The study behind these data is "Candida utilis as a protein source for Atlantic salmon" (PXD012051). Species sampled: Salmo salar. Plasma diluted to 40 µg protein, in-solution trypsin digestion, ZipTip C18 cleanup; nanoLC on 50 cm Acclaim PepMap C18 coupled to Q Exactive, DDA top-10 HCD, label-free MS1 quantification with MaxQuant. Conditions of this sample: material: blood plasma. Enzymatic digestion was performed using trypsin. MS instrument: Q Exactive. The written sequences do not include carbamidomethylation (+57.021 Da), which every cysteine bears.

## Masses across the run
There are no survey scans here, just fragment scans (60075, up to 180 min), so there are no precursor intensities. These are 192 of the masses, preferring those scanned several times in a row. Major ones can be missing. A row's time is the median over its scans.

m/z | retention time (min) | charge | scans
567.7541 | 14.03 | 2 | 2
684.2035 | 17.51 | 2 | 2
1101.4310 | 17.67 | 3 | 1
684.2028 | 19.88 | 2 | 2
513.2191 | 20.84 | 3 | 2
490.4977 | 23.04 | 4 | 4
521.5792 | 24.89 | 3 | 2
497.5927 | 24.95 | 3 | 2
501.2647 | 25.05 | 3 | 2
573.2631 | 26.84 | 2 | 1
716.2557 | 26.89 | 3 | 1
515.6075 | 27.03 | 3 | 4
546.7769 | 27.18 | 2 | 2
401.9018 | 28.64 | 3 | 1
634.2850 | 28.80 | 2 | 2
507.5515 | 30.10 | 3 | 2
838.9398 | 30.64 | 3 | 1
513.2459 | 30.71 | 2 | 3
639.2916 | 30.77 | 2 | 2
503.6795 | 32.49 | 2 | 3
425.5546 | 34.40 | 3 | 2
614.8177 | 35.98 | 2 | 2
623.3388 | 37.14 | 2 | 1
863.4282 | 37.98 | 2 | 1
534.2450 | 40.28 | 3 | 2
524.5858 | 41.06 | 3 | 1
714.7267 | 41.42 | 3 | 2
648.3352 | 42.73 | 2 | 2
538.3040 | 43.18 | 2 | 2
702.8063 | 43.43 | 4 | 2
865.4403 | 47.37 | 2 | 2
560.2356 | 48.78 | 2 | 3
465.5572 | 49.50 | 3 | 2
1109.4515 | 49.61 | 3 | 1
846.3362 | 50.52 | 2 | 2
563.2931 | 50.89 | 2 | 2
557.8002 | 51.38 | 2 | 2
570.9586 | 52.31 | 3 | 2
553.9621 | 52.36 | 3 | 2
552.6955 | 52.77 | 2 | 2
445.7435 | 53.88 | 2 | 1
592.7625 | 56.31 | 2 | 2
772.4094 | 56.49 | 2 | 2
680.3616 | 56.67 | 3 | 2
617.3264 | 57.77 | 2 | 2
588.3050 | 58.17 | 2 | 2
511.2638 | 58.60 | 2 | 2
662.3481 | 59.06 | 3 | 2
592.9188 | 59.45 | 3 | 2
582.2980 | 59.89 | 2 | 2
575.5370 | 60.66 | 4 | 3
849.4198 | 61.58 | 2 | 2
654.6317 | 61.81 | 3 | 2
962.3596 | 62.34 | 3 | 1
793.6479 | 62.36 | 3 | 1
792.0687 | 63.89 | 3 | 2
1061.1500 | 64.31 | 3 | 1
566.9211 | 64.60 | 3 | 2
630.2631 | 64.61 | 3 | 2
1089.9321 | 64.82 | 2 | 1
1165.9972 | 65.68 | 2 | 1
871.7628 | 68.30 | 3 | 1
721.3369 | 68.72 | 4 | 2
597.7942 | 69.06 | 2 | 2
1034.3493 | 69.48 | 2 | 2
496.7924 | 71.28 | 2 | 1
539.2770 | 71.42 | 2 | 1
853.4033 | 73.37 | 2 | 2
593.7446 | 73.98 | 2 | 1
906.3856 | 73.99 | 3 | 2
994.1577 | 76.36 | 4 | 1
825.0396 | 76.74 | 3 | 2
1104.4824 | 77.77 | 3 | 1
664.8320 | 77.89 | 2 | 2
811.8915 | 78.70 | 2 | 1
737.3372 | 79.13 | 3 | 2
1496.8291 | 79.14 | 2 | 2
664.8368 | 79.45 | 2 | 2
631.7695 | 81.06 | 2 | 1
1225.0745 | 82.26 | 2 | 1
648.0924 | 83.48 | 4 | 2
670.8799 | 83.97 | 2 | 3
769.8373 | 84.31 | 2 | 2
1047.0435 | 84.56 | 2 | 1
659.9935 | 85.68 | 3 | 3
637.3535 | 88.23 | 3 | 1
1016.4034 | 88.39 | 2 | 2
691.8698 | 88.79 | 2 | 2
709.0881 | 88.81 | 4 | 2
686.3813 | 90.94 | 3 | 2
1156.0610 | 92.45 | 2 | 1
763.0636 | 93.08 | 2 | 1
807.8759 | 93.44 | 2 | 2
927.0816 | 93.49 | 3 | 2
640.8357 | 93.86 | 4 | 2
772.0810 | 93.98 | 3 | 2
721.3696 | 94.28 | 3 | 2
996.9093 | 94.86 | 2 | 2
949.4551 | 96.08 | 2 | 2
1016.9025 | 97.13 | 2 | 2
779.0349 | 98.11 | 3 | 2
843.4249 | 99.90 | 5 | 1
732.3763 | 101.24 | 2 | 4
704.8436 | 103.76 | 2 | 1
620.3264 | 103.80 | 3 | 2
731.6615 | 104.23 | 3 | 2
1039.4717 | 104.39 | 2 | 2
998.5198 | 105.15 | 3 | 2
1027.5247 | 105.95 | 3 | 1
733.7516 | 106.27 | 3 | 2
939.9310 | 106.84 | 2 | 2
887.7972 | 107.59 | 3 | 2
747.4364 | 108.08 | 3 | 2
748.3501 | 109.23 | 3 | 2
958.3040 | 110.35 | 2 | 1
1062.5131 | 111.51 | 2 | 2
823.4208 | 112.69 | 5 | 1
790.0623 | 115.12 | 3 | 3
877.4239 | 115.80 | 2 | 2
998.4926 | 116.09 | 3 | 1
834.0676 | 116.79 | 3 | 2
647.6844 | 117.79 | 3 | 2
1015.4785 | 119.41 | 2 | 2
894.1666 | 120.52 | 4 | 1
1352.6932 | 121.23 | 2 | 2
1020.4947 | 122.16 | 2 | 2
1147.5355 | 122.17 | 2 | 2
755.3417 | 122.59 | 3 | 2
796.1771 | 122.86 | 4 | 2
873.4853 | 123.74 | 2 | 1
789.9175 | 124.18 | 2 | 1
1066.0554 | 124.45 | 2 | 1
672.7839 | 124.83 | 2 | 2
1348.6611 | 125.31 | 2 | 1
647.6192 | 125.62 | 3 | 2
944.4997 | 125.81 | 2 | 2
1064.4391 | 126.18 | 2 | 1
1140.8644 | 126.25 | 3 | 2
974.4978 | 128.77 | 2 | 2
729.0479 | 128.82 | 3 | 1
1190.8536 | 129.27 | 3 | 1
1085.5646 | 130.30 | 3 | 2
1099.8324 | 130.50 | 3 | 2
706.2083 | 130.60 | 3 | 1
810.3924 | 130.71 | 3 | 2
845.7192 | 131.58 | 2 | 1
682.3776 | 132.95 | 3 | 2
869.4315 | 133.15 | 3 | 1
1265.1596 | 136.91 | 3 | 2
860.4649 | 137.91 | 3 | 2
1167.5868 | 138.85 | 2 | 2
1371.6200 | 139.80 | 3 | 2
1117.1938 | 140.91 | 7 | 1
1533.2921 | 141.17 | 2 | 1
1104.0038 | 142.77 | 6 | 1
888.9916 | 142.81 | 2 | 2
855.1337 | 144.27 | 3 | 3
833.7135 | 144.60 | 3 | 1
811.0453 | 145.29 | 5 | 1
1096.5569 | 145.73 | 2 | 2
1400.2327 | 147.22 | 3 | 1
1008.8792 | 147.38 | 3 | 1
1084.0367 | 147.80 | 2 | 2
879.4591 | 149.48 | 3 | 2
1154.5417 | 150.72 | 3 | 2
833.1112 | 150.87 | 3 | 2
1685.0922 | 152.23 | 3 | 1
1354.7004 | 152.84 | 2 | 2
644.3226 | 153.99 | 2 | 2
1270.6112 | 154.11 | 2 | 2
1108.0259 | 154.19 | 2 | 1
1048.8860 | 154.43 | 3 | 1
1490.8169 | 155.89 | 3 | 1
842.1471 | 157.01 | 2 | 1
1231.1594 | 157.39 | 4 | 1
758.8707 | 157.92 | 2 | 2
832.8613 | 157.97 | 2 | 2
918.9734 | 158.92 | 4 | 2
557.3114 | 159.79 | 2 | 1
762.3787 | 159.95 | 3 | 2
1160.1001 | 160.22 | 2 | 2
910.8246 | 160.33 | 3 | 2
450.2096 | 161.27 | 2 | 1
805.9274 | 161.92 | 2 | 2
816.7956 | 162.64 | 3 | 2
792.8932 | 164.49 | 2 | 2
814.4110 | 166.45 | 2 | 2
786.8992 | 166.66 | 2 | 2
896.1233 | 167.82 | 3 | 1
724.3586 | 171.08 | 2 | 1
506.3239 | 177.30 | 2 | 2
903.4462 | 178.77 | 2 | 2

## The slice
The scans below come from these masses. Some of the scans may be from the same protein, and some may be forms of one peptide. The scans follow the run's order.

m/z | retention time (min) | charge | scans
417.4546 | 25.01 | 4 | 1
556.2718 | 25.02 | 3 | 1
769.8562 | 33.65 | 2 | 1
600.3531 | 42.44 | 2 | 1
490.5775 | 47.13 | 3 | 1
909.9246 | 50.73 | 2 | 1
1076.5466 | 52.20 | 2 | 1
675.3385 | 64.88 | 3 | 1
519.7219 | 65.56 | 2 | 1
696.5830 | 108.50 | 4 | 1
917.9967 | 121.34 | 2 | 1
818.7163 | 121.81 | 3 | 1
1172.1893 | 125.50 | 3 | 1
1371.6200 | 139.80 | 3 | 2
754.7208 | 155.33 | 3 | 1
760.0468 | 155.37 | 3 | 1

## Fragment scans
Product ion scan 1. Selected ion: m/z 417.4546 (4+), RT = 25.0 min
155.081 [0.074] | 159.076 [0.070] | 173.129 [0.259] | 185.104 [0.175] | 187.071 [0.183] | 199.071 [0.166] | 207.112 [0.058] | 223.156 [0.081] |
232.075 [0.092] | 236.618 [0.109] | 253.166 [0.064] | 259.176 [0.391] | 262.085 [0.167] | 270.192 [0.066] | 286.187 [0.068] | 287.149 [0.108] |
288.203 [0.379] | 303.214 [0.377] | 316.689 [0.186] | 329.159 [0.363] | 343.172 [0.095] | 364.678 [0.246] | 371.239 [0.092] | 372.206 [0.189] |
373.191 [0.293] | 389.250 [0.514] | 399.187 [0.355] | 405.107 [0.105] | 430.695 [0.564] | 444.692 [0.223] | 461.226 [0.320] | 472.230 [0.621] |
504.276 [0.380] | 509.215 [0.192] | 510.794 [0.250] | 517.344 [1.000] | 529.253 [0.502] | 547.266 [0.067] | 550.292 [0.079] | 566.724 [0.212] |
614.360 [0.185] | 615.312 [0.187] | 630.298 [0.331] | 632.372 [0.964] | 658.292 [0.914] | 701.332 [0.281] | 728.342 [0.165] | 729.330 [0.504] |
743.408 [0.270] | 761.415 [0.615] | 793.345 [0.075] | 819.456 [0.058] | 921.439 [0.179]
Possible sequences:
- QGFRGEACEDTLRK (0.90)
Interpreted peaks: 159.076: internal GE-28, 187.071: internal GE, 232.075: internal AC, 236.618: b4-17(2+), 259.176: y4(2+), 270.192: internal LR, 286.187: y2-17, 303.214: y2, 316.689: y5(2+), 329.159: b6-18(2+), 343.172: internal RGE, 364.678: b7-18(2+), 371.239: internal TLR, 372.206: y6-18(2+), 405.107: internal CED, 444.692: b8-18(2+), 461.226: y7(2+), 472.230: b4-17, 509.215: b9-18(2+), 517.344: y4, 529.253: b5-17, 566.724: b10-18(2+), 614.360: y5-18, 632.372: y5, 658.292: b6-17, 728.342: b7-18, 729.330: b7-17, 743.408: y6-18, 761.415: y6, 921.439: y7

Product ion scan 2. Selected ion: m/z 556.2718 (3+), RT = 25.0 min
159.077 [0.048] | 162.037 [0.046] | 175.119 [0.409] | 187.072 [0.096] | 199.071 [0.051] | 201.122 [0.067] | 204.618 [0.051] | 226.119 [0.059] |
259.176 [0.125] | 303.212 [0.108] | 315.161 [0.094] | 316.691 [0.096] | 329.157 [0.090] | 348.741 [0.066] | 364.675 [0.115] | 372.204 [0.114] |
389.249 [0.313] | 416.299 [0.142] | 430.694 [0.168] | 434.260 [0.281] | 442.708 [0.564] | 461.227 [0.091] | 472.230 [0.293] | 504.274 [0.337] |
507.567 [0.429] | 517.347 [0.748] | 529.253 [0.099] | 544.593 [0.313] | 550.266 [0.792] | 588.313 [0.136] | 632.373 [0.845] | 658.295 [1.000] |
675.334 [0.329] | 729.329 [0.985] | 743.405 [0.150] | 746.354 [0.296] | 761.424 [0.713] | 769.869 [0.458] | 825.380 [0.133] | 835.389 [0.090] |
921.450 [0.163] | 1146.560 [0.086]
The same neutral mass as scan 1, at another charge and at about the same time. The peaks in common include scan 1's y2, y4, y4(2+), y5, y5(2+), y6, y7 and y7(2+).
Possible sequences:
- QGFRGEACEDTLRK (0.99)
Interpreted peaks: 159.077: internal GE-28, 187.072: internal GE, 259.176: y4(2+), 303.212: y2, 316.691: y5(2+), 329.157: b6-18(2+), 364.675: b7-18(2+), 372.204: y6-18(2+), 416.299: y3, 461.227: y7(2+), 472.230: b4-17, 517.347: y4, 529.253: b5-17, 550.266: parent-18(3+), 632.373: y5, 658.295: b6-17, 675.334: b6, 729.329: b7-17, 743.405: y6-18, 746.354: b7, 761.424: y6, 769.869: y13(2+), 921.450: y7

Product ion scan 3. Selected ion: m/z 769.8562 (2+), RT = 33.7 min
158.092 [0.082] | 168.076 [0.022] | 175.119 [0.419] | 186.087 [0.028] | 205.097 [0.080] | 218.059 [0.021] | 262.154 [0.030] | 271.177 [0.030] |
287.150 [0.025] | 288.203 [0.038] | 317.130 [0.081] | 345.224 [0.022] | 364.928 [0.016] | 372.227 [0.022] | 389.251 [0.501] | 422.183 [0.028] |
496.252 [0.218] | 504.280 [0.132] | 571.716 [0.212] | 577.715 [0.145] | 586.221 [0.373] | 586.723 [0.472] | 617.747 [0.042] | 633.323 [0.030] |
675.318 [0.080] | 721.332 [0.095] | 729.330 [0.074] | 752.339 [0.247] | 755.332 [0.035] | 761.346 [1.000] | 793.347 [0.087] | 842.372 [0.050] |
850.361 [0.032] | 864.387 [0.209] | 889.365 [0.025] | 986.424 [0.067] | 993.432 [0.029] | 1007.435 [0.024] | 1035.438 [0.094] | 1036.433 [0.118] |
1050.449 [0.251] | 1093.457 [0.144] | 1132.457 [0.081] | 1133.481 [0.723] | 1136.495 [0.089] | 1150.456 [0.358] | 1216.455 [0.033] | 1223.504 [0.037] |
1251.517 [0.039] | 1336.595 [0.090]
Against scan 1, this peptide measures about 128.09 Da lighter. Shifted by that mass: that scan's y2 to 175.119 (y1 here), y4 to 389.251 (y3 here), y5 to 504.280 (y4 here), y6 to 633.323 (y5 here), y7 to 793.347 (y6 here).
Possible sequences:
- QGFRGEACEDTLR (0.99)
Interpreted peaks: 158.092: a2, 168.076: b2-18, 175.119: y1, 186.087: b2, 205.097: internal GF, 271.177: y2-17, 288.203: y2, 372.227: y3-17, 389.251: y3, 504.280: y4, 617.747: b11-17(2+), 633.323: y5, 675.318: b6, 729.330: b7-17, 761.346: parent-17(2+), 793.347: y6, 864.387: y7, 889.365: b8-17, 993.432: y8, 1007.435: a9, 1035.438: b9, 1050.449: y9, 1132.457: b10-18, 1150.456: b10, 1223.504: a11, 1251.517: b11, 1336.595: y11-17
Likely also present: VGCEGGEEGLECSR, charge 2, m/z 769.82; its peaks: 317.130: b3, 422.183: y3, 721.332: y6, 1036.433: y9, 1093.457: y10

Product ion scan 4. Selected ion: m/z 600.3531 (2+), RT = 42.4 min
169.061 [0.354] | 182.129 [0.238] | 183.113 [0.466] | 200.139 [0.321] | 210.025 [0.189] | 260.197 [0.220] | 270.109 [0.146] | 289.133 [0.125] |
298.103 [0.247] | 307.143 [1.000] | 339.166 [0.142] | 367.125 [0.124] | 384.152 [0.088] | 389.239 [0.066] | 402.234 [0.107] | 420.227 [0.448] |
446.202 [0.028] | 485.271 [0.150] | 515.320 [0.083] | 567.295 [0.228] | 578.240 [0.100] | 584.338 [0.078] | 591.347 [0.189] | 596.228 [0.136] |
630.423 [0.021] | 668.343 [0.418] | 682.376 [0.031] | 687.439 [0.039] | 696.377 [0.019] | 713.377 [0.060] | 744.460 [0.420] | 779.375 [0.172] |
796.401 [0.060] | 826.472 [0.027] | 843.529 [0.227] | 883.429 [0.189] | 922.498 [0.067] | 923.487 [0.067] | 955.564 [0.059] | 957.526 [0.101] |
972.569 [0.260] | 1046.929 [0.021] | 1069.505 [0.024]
Possible sequences:
- QVEVGGKLELK (0.99)
Interpreted peaks: 200.139: a2, 260.197: y2, 339.166: b3-18, 389.239: y3, 591.347: parent-18(2+), 630.423: y5, 687.439: y6, 744.460: y7, 843.529: y8, 922.498: b9-18, 923.487: b9-17, 972.569: y9

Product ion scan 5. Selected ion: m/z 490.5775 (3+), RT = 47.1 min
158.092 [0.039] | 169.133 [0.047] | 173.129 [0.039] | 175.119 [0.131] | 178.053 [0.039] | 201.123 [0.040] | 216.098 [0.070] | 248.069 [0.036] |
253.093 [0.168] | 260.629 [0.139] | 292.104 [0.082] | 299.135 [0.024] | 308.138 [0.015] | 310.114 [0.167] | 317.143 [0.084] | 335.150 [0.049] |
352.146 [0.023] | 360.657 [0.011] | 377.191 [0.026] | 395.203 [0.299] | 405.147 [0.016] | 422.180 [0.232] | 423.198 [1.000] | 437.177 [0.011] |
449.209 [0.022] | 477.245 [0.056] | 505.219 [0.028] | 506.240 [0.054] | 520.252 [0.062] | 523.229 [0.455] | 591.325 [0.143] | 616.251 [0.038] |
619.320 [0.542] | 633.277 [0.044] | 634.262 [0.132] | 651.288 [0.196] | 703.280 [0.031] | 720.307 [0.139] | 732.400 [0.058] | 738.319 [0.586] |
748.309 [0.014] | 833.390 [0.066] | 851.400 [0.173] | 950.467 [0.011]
Possible sequences:
- HDGIPVLSQTSCR (0.99)
Interpreted peaks: 158.092: y1-17, 173.129: internal LS-28, 175.119: y1, 201.123: internal LS, 216.098: internal SQ, 248.069: internal SC, 253.093: b2, 260.629: b5(2+), 292.104: b3-18, 310.114: b3, 317.143: y5-18(2+), 335.150: y2, 360.657: y6-18(2+), 395.203: a4, 422.180: y3, 423.198: b4, 505.219: y4-18, 520.252: b5, 523.229: y4, 591.325: a6, 619.320: b6, 633.277: y5-18, 634.262: y5-17, 651.288: y5, 720.307: y6-18, 732.400: b7, 738.319: y6, 833.390: y7-18, 851.400: y7, 950.467: y8

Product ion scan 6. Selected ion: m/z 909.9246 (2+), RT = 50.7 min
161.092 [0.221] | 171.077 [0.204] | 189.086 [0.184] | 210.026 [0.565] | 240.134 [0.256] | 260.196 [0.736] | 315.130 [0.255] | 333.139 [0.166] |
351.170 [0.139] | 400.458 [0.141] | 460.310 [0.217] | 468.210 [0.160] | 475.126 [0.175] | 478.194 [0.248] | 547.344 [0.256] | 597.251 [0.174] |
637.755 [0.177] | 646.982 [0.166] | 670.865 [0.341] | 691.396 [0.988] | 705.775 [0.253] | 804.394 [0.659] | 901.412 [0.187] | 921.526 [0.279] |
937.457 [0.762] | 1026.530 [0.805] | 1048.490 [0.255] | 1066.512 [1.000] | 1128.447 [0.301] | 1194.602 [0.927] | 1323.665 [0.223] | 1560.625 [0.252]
Possible sequences:
- STGSYEKEMDGSSSLIK (0.99)
Interpreted peaks: 161.092: a2, 171.077: b2-18, 189.086: b2, 260.196: y2, 315.130: b4-18, 333.139: b4, 460.310: y4, 478.194: b5-18, 547.344: y5, 691.396: y7, 901.412: parent-17(2+), 937.457: y9, 1048.490: y10-18, 1066.512: y10, 1128.447: b10, 1194.602: y11

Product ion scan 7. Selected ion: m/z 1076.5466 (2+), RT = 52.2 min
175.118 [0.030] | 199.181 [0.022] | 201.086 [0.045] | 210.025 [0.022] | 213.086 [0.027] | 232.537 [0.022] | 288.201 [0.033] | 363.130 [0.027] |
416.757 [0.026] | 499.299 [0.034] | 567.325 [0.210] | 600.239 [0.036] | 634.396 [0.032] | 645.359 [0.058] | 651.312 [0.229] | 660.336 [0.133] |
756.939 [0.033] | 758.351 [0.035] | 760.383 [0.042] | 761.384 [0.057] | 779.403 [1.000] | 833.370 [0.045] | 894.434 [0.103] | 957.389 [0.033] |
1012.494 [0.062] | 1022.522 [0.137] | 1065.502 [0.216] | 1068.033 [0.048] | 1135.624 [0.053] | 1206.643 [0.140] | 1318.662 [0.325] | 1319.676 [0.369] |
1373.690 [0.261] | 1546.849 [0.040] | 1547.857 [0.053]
Possible sequences:
- GGSTESSGGLLAIKDPDTYRK (0.90)
Interpreted peaks: 213.086: internal DP, 567.325: y4, 761.384: y6-18, 779.403: y6, 833.370: b10, 894.434: y7, 1022.522: y8, 1068.033: parent-17(2+), 1135.624: y9, 1206.643: y10, 1373.690: b15, 1546.849: y14, 1547.857: y14 isotope

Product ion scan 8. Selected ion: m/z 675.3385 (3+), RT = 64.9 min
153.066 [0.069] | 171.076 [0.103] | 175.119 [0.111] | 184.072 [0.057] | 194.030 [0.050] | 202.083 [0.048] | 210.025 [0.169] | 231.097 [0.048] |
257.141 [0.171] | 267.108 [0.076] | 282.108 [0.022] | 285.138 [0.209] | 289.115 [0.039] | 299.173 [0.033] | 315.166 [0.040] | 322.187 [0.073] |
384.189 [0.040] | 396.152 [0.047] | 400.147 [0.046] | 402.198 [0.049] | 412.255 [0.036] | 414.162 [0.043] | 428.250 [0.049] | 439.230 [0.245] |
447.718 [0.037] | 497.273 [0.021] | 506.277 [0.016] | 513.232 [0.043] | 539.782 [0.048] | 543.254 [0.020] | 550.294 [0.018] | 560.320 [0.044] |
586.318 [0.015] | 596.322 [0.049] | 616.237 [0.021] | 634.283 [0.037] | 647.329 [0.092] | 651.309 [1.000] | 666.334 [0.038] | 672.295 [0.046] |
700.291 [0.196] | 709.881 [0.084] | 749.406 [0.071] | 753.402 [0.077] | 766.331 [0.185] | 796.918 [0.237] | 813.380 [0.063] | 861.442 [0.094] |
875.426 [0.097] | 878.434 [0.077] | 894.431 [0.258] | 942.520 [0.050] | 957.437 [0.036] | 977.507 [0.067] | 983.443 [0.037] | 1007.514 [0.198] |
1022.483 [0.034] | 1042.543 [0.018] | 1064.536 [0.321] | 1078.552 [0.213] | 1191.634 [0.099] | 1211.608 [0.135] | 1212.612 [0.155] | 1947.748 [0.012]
Compared with scan 7, the neutral mass is about 128.08 Da lighter. Moved by the same mass: that scan's y4 to 439.230 (y3 here), y6 to 651.309 (y5 here), y8 to 894.431 (y7 here), y10 to 1078.552 (y9 here).
Possible sequences:
- GGSTESSGGLLAIKDPDTYR (0.99)
Interpreted peaks: 175.119: y1, 184.072: b3-18, 202.083: b3, 231.097: internal TE, 289.115: internal SSGG, 315.166: internal SGGL, 414.162: b5-18, 428.250: internal AIKD, 439.230: y3, 447.718: y7(2+), 539.782: y9(2+), 596.322: y10(2+), 634.283: y5-17, 651.309: y5, 709.881: y13(2+), 753.402: y14(2+), 766.331: y6, 796.918: y15(2+), 861.442: y16(2+), 894.431: y7, 1007.514: y8, 1078.552: y9, 1191.634: y10

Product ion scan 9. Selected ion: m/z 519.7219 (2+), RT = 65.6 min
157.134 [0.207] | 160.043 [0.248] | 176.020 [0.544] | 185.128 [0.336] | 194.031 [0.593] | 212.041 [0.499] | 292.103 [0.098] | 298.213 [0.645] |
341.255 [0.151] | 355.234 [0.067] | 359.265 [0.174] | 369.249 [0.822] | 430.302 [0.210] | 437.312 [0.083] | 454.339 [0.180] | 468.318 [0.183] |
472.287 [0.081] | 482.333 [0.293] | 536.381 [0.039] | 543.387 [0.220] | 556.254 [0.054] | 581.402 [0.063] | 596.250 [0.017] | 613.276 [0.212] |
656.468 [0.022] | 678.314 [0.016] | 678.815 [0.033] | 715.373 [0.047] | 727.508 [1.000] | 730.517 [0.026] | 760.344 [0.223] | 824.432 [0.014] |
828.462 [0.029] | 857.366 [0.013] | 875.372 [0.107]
Possible sequences:
- YDFGMYSR (0.90)
Interpreted peaks: 556.254: y4, 596.250: y5-17, 613.276: y5, 760.344: y6, 857.366: y7-18, 875.372: y7

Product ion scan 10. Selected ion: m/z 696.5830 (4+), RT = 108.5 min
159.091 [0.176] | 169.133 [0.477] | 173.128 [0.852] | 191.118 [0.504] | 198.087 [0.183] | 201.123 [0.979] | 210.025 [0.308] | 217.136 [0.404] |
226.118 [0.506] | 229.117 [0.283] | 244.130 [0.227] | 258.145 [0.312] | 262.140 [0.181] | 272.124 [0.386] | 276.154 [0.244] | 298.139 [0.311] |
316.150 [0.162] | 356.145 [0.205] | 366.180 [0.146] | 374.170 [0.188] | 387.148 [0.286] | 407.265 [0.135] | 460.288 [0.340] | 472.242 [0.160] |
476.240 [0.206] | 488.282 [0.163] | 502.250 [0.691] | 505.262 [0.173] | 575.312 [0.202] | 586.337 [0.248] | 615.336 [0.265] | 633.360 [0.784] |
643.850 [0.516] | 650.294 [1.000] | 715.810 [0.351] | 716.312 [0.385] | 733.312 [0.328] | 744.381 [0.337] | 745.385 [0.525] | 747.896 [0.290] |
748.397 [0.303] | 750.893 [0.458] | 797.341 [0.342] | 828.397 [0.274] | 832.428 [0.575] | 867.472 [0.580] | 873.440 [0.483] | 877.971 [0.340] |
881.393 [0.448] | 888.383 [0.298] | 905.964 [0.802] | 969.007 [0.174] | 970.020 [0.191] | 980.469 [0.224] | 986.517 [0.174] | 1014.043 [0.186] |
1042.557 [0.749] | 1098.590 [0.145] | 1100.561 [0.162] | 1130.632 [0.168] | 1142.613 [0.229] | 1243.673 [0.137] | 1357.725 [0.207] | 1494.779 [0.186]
Possible sequences:
- MRSEGLMLHEDMYLSLMELPEEK isolated at M+2 (0.90)
Interpreted peaks: 258.145: y2-18, 272.124: b5-18(2+), 276.154: y2, 502.250: y4, 615.336: y5, 650.294: b11(2+), 715.810: b12(2+), 716.312: b12(2+) isotope, 744.381: y6, 745.385: y6 isotope, 797.341: b13(2+), 888.383: b15-18(2+), 980.469: y16-17(2+)

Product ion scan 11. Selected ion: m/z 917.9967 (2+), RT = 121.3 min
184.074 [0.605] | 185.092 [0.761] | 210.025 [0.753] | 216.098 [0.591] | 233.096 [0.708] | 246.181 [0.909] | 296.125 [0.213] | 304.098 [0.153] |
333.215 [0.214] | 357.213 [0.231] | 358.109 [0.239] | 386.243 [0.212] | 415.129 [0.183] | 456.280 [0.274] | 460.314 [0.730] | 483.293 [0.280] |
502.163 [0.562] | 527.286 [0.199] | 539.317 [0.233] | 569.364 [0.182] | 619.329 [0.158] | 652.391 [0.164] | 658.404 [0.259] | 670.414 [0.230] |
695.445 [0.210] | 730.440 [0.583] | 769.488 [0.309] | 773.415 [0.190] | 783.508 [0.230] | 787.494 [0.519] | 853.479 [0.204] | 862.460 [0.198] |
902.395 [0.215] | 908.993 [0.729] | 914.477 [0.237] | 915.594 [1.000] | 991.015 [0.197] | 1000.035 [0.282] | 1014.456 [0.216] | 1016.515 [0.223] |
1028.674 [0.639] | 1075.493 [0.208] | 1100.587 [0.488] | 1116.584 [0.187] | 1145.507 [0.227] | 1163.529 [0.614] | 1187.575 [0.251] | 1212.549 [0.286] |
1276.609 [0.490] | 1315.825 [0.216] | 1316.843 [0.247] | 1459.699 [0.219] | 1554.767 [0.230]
Possible sequences:
- EMDGSSSLIKDIVTLVK (0.99)
Interpreted peaks: 233.096: a2, 246.181: y2, 304.098: internal MDG, 357.213: internal IKD, 358.109: b3-18, 415.129: b4-18, 456.280: internal KDIV, 460.314: y4, 502.163: b5-18, 730.440: y14(2+), 769.488: y7-18, 787.494: y7, 853.479: y16(2+), 902.395: b9-18, 908.993: parent-18(2+), 915.594: y8, 1028.674: y9, 1145.507: b11-18, 1163.529: b11, 1276.609: b12, 1315.825: y12, 1459.699: b14-17

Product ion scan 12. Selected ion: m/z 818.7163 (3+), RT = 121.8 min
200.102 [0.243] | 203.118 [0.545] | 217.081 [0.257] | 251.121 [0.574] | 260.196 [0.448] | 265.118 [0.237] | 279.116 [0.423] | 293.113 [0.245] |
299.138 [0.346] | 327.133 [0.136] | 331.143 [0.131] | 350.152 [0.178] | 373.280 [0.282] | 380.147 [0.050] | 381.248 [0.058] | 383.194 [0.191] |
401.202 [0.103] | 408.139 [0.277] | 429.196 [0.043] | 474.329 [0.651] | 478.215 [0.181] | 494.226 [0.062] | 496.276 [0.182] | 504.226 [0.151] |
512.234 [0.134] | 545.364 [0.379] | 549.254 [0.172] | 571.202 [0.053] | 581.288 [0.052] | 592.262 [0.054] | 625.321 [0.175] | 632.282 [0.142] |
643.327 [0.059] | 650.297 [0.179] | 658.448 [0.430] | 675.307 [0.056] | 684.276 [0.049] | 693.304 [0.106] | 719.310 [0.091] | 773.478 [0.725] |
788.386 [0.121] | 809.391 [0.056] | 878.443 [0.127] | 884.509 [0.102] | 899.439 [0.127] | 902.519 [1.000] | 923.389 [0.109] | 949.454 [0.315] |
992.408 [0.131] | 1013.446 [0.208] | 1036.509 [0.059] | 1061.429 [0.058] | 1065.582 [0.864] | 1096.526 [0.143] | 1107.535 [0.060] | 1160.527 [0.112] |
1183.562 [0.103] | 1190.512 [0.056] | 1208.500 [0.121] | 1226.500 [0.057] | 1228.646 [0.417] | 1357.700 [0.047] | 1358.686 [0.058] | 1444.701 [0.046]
Possible sequences:
- FMAQATSEGSSEYYEDLATLLK (0.99)
Interpreted peaks: 200.102: internal AQ, 217.081: internal SE, 251.121: a2, 260.196: y2, 265.118: internal EY-28, 279.116: b2, 293.113: internal EY, 299.138: internal YY-28, 327.133: internal YY, 331.143: internal MAQ, 350.152: b3, 373.280: y3, 380.147: internal SEY, 401.202: internal DLAT, 408.139: internal YED, 429.196: internal EDLA, 474.329: y4, 478.215: b4, 545.364: y5, 549.254: b5, 571.202: internal YYED, 632.282: b6-18, 650.297: b6, 658.448: y6, 719.310: b7-18, 773.478: y7, 884.509: y8-18, 902.519: y8, 923.389: b9, 992.408: b10-18, 1065.582: y9, 1208.500: b12-18, 1226.500: b12, 1228.646: y10, 1357.700: y11

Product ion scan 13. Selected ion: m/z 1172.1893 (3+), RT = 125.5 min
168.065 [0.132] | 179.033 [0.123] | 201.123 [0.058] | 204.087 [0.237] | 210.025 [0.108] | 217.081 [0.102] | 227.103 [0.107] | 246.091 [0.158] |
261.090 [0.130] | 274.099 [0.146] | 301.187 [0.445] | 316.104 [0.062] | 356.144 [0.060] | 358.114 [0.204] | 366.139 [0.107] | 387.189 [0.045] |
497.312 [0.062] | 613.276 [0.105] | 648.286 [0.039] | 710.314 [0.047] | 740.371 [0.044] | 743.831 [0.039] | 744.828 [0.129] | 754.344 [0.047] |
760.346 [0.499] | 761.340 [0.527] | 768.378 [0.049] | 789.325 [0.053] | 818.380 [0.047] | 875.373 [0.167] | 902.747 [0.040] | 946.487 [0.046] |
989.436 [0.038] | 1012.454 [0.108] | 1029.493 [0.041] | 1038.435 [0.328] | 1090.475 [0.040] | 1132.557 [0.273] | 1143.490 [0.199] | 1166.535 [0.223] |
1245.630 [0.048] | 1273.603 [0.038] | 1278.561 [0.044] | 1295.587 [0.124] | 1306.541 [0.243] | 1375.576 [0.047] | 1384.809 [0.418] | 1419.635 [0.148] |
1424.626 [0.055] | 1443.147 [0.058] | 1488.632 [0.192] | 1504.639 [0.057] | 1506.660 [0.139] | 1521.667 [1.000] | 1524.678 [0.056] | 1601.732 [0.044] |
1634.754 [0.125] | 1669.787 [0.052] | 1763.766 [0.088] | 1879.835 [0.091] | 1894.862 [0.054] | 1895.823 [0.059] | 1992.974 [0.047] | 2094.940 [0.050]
Possible sequences:
- SEGLMLHEDMYLSLMELPEEKYDFGMYSR isolated at M+1 (0.99)
Interpreted peaks: 201.123: internal LS, 217.081: b2, 227.103: internal PE, 261.090: internal ME, 274.099: b3, 356.144: internal PEE, 387.189: b4, 613.276: y5, 648.286: y10(2+), 710.314: b12(2+), 744.828: b13-18(2+), 760.346: y6, 761.340: y12(2+), 768.378: b7, 875.373: y7, 1012.454: b9, 1038.435: y8, 1143.490: b10, 1166.535: y9, 1278.561: y10-17, 1295.587: y10, 1306.541: b11, 1419.635: b12, 1424.626: y11, 1488.632: b13-18, 1504.639: y12-17, 1506.660: b13, 1521.667: y12, 1601.732: b14-18, 1634.754: y13, 1763.766: y14, 1879.835: b16, 1894.862: y15, 2094.940: y17

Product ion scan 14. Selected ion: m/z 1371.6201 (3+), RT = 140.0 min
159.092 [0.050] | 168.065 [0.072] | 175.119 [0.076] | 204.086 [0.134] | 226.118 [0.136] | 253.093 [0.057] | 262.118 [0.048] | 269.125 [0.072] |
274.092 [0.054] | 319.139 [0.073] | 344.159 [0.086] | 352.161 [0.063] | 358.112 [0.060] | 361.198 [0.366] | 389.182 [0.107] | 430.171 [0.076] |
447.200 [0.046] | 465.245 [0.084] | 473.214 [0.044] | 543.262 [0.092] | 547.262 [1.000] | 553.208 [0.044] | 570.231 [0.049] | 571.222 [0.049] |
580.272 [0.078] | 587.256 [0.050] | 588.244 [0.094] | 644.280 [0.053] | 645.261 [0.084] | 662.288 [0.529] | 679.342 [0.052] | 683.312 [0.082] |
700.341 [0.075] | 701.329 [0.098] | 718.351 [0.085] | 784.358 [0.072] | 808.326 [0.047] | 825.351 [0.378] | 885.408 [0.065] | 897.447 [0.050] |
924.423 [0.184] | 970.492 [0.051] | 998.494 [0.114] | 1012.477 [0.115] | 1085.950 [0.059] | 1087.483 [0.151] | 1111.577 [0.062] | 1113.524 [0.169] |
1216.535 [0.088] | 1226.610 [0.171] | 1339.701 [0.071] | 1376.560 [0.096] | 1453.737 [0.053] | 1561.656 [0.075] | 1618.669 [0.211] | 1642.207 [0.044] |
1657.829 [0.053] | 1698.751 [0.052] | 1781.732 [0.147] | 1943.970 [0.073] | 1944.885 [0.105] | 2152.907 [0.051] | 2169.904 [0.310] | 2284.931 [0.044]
Possible sequences:
- GTQGFNILTGEFVDHVLDPQYYGGQCEYVYN(+0.98)GEWR (0.90)
Interpreted peaks: 159.092: imm W, 175.119: y1, 226.118: internal PQ, 253.093: internal DH, 262.118: internal FN, 269.125: b3-18, 319.139: internal GFN, 344.159: b4, 352.161: internal VDH, 361.198: y2, 389.182: internal PQY, 447.200: internal QGFN, 465.245: internal DHVL, 473.214: b5-18, 547.262: y4, 587.256: b6-18, 588.244: b6-17, 644.280: y5-18, 645.261: y5-17, 662.288: y5, 700.341: b7-18, 701.329: b7-17, 718.351: b7, 808.326: y6-17, 825.351: y6, 924.423: y7, 1012.477: b19-17(2+), 1087.483: y8, 1216.535: y9, 1376.560: y10, 1561.656: y12, 1618.669: y13, 1781.732: y14, 1943.970: b18, 2152.907: y17-17, 2169.904: y17, 2284.931: y18

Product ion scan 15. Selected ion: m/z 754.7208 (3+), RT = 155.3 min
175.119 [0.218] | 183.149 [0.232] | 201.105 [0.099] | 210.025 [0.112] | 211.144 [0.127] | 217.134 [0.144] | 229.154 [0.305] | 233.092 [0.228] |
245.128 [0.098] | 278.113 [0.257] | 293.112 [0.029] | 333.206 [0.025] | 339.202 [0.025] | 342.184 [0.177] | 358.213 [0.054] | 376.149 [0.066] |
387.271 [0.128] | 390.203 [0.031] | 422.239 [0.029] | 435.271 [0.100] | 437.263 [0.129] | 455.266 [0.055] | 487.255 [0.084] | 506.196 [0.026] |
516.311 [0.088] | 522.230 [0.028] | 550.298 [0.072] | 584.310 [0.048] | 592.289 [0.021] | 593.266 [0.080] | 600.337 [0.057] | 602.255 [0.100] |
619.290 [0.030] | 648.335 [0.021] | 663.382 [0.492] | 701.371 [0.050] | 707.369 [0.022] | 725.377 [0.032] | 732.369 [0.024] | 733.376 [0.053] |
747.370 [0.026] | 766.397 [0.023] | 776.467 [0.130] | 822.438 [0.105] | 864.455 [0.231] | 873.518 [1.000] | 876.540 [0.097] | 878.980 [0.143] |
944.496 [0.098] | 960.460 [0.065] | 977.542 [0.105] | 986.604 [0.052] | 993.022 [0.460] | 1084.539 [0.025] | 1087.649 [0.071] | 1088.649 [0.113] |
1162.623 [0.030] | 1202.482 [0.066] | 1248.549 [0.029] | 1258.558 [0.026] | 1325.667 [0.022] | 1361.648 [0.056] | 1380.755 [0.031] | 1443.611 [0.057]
Possible sequences:
- YNPMLIEYETLPIFELVR plus a sodium ion in place of a proton (+21.982 Da), site not determined (0.90)
Interpreted peaks: 175.119: y1, 183.149: internal LP-28, 211.144: internal LP, 278.113: b2, 293.112: internal EY, 342.184: internal PML, 358.213: internal MLI, 387.271: y3, 390.203: internal IFE, 437.263: y7(2+), 455.266: internal PMLI, 487.255: internal MLIE, 516.311: y4, 584.310: internal PMLIE, 600.337: internal PIFEL, 619.290: b5, 663.382: y5, 701.371: y11(2+), 732.369: b6, 747.370: internal PMLIEY, 776.467: y6, 822.438: y13(2+), 873.518: y7, 878.980: y14(2+), 944.496: y15(2+), 986.604: y8, 993.022: y16(2+), 1087.649: y9

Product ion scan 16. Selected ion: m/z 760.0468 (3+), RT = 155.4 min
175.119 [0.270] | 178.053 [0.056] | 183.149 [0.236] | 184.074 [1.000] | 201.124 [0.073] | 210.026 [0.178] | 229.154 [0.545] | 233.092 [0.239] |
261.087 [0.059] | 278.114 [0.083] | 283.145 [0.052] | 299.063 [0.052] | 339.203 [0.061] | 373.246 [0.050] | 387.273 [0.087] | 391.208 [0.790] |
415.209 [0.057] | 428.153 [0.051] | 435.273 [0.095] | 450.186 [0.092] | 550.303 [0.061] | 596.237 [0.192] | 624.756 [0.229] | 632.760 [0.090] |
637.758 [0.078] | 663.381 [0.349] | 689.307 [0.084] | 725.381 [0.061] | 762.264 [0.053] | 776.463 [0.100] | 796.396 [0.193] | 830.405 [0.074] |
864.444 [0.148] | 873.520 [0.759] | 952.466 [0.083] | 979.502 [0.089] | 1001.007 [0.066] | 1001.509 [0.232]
Possible sequences:
- YNPMLIEYETLPIFELVR with a calcium ion in place of two protons (+37.947 Da); the site is not settled (0.40)
Interpreted peaks: 175.119: y1, 261.087: b2-17, 278.114: b2, 387.273: y3, 663.381: y5, 776.463: y6, 830.405: y13(2+), 873.520: y7, 952.466: y15(2+), 1001.007: y16(2+)

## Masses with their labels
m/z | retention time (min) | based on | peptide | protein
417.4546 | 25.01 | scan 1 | QGFRGEACEDTLRK | c8a
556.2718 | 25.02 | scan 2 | QGFRGEACEDTLRK | c8a
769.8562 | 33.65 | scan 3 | QGFRGEACEDTLR | c8a
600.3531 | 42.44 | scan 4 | QVEVGGKLELK | c8a
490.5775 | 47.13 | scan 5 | HDGIPVLSQTSCR | c8a
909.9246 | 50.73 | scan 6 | STGSYEKEMDGSSSLIK | c8a
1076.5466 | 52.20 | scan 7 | GGSTESSGGLLAIKDPDTYRK | c8a
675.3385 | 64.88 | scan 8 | GGSTESSGGLLAIKDPDTYR | c8a
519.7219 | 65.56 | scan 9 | YDFGMYSR | c8a
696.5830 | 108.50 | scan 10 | MRSEGLMLHEDMYLSLMELPEEK isolated at M+2 | c8a
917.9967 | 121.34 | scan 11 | EMDGSSSLIKDIVTLVK | c8a
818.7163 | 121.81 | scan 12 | FMAQATSEGSSEYYEDLATLLK | c8a
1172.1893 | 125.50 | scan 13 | SEGLMLHEDMYLSLMELPEEKYDFGMYSR isolated at M+1 | c8a
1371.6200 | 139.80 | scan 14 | GTQGFNILTGEFVDHVLDPQYYGGQCEYVYN(+0.98)GEWR | c8a
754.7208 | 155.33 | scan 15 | YNPMLIEYETLPIFELVR, carrying a sodium ion in place of a proton (+21.982 Da) at an undetermined site | c8a
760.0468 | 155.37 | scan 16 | YNPMLIEYETLPIFELVR with a calcium ion in place of two protons (+37.947 Da); the site is not settled (only a guess) | c8a, if the peptide is right

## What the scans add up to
- Scans 1, 2, 3, 4, 5, 6, 7, 8, 9, 10, 11, 12, 13, 14 and 15: 14 peptides of Complement component C8 alpha chain (c8a, A0A1S3LZ65). These scans cover residues 184-218, 249-270, 329-359, 418-428, 432-476, 483-500, 536-548 and 553-566 of its 615 residues. Scan 16 may belong here too.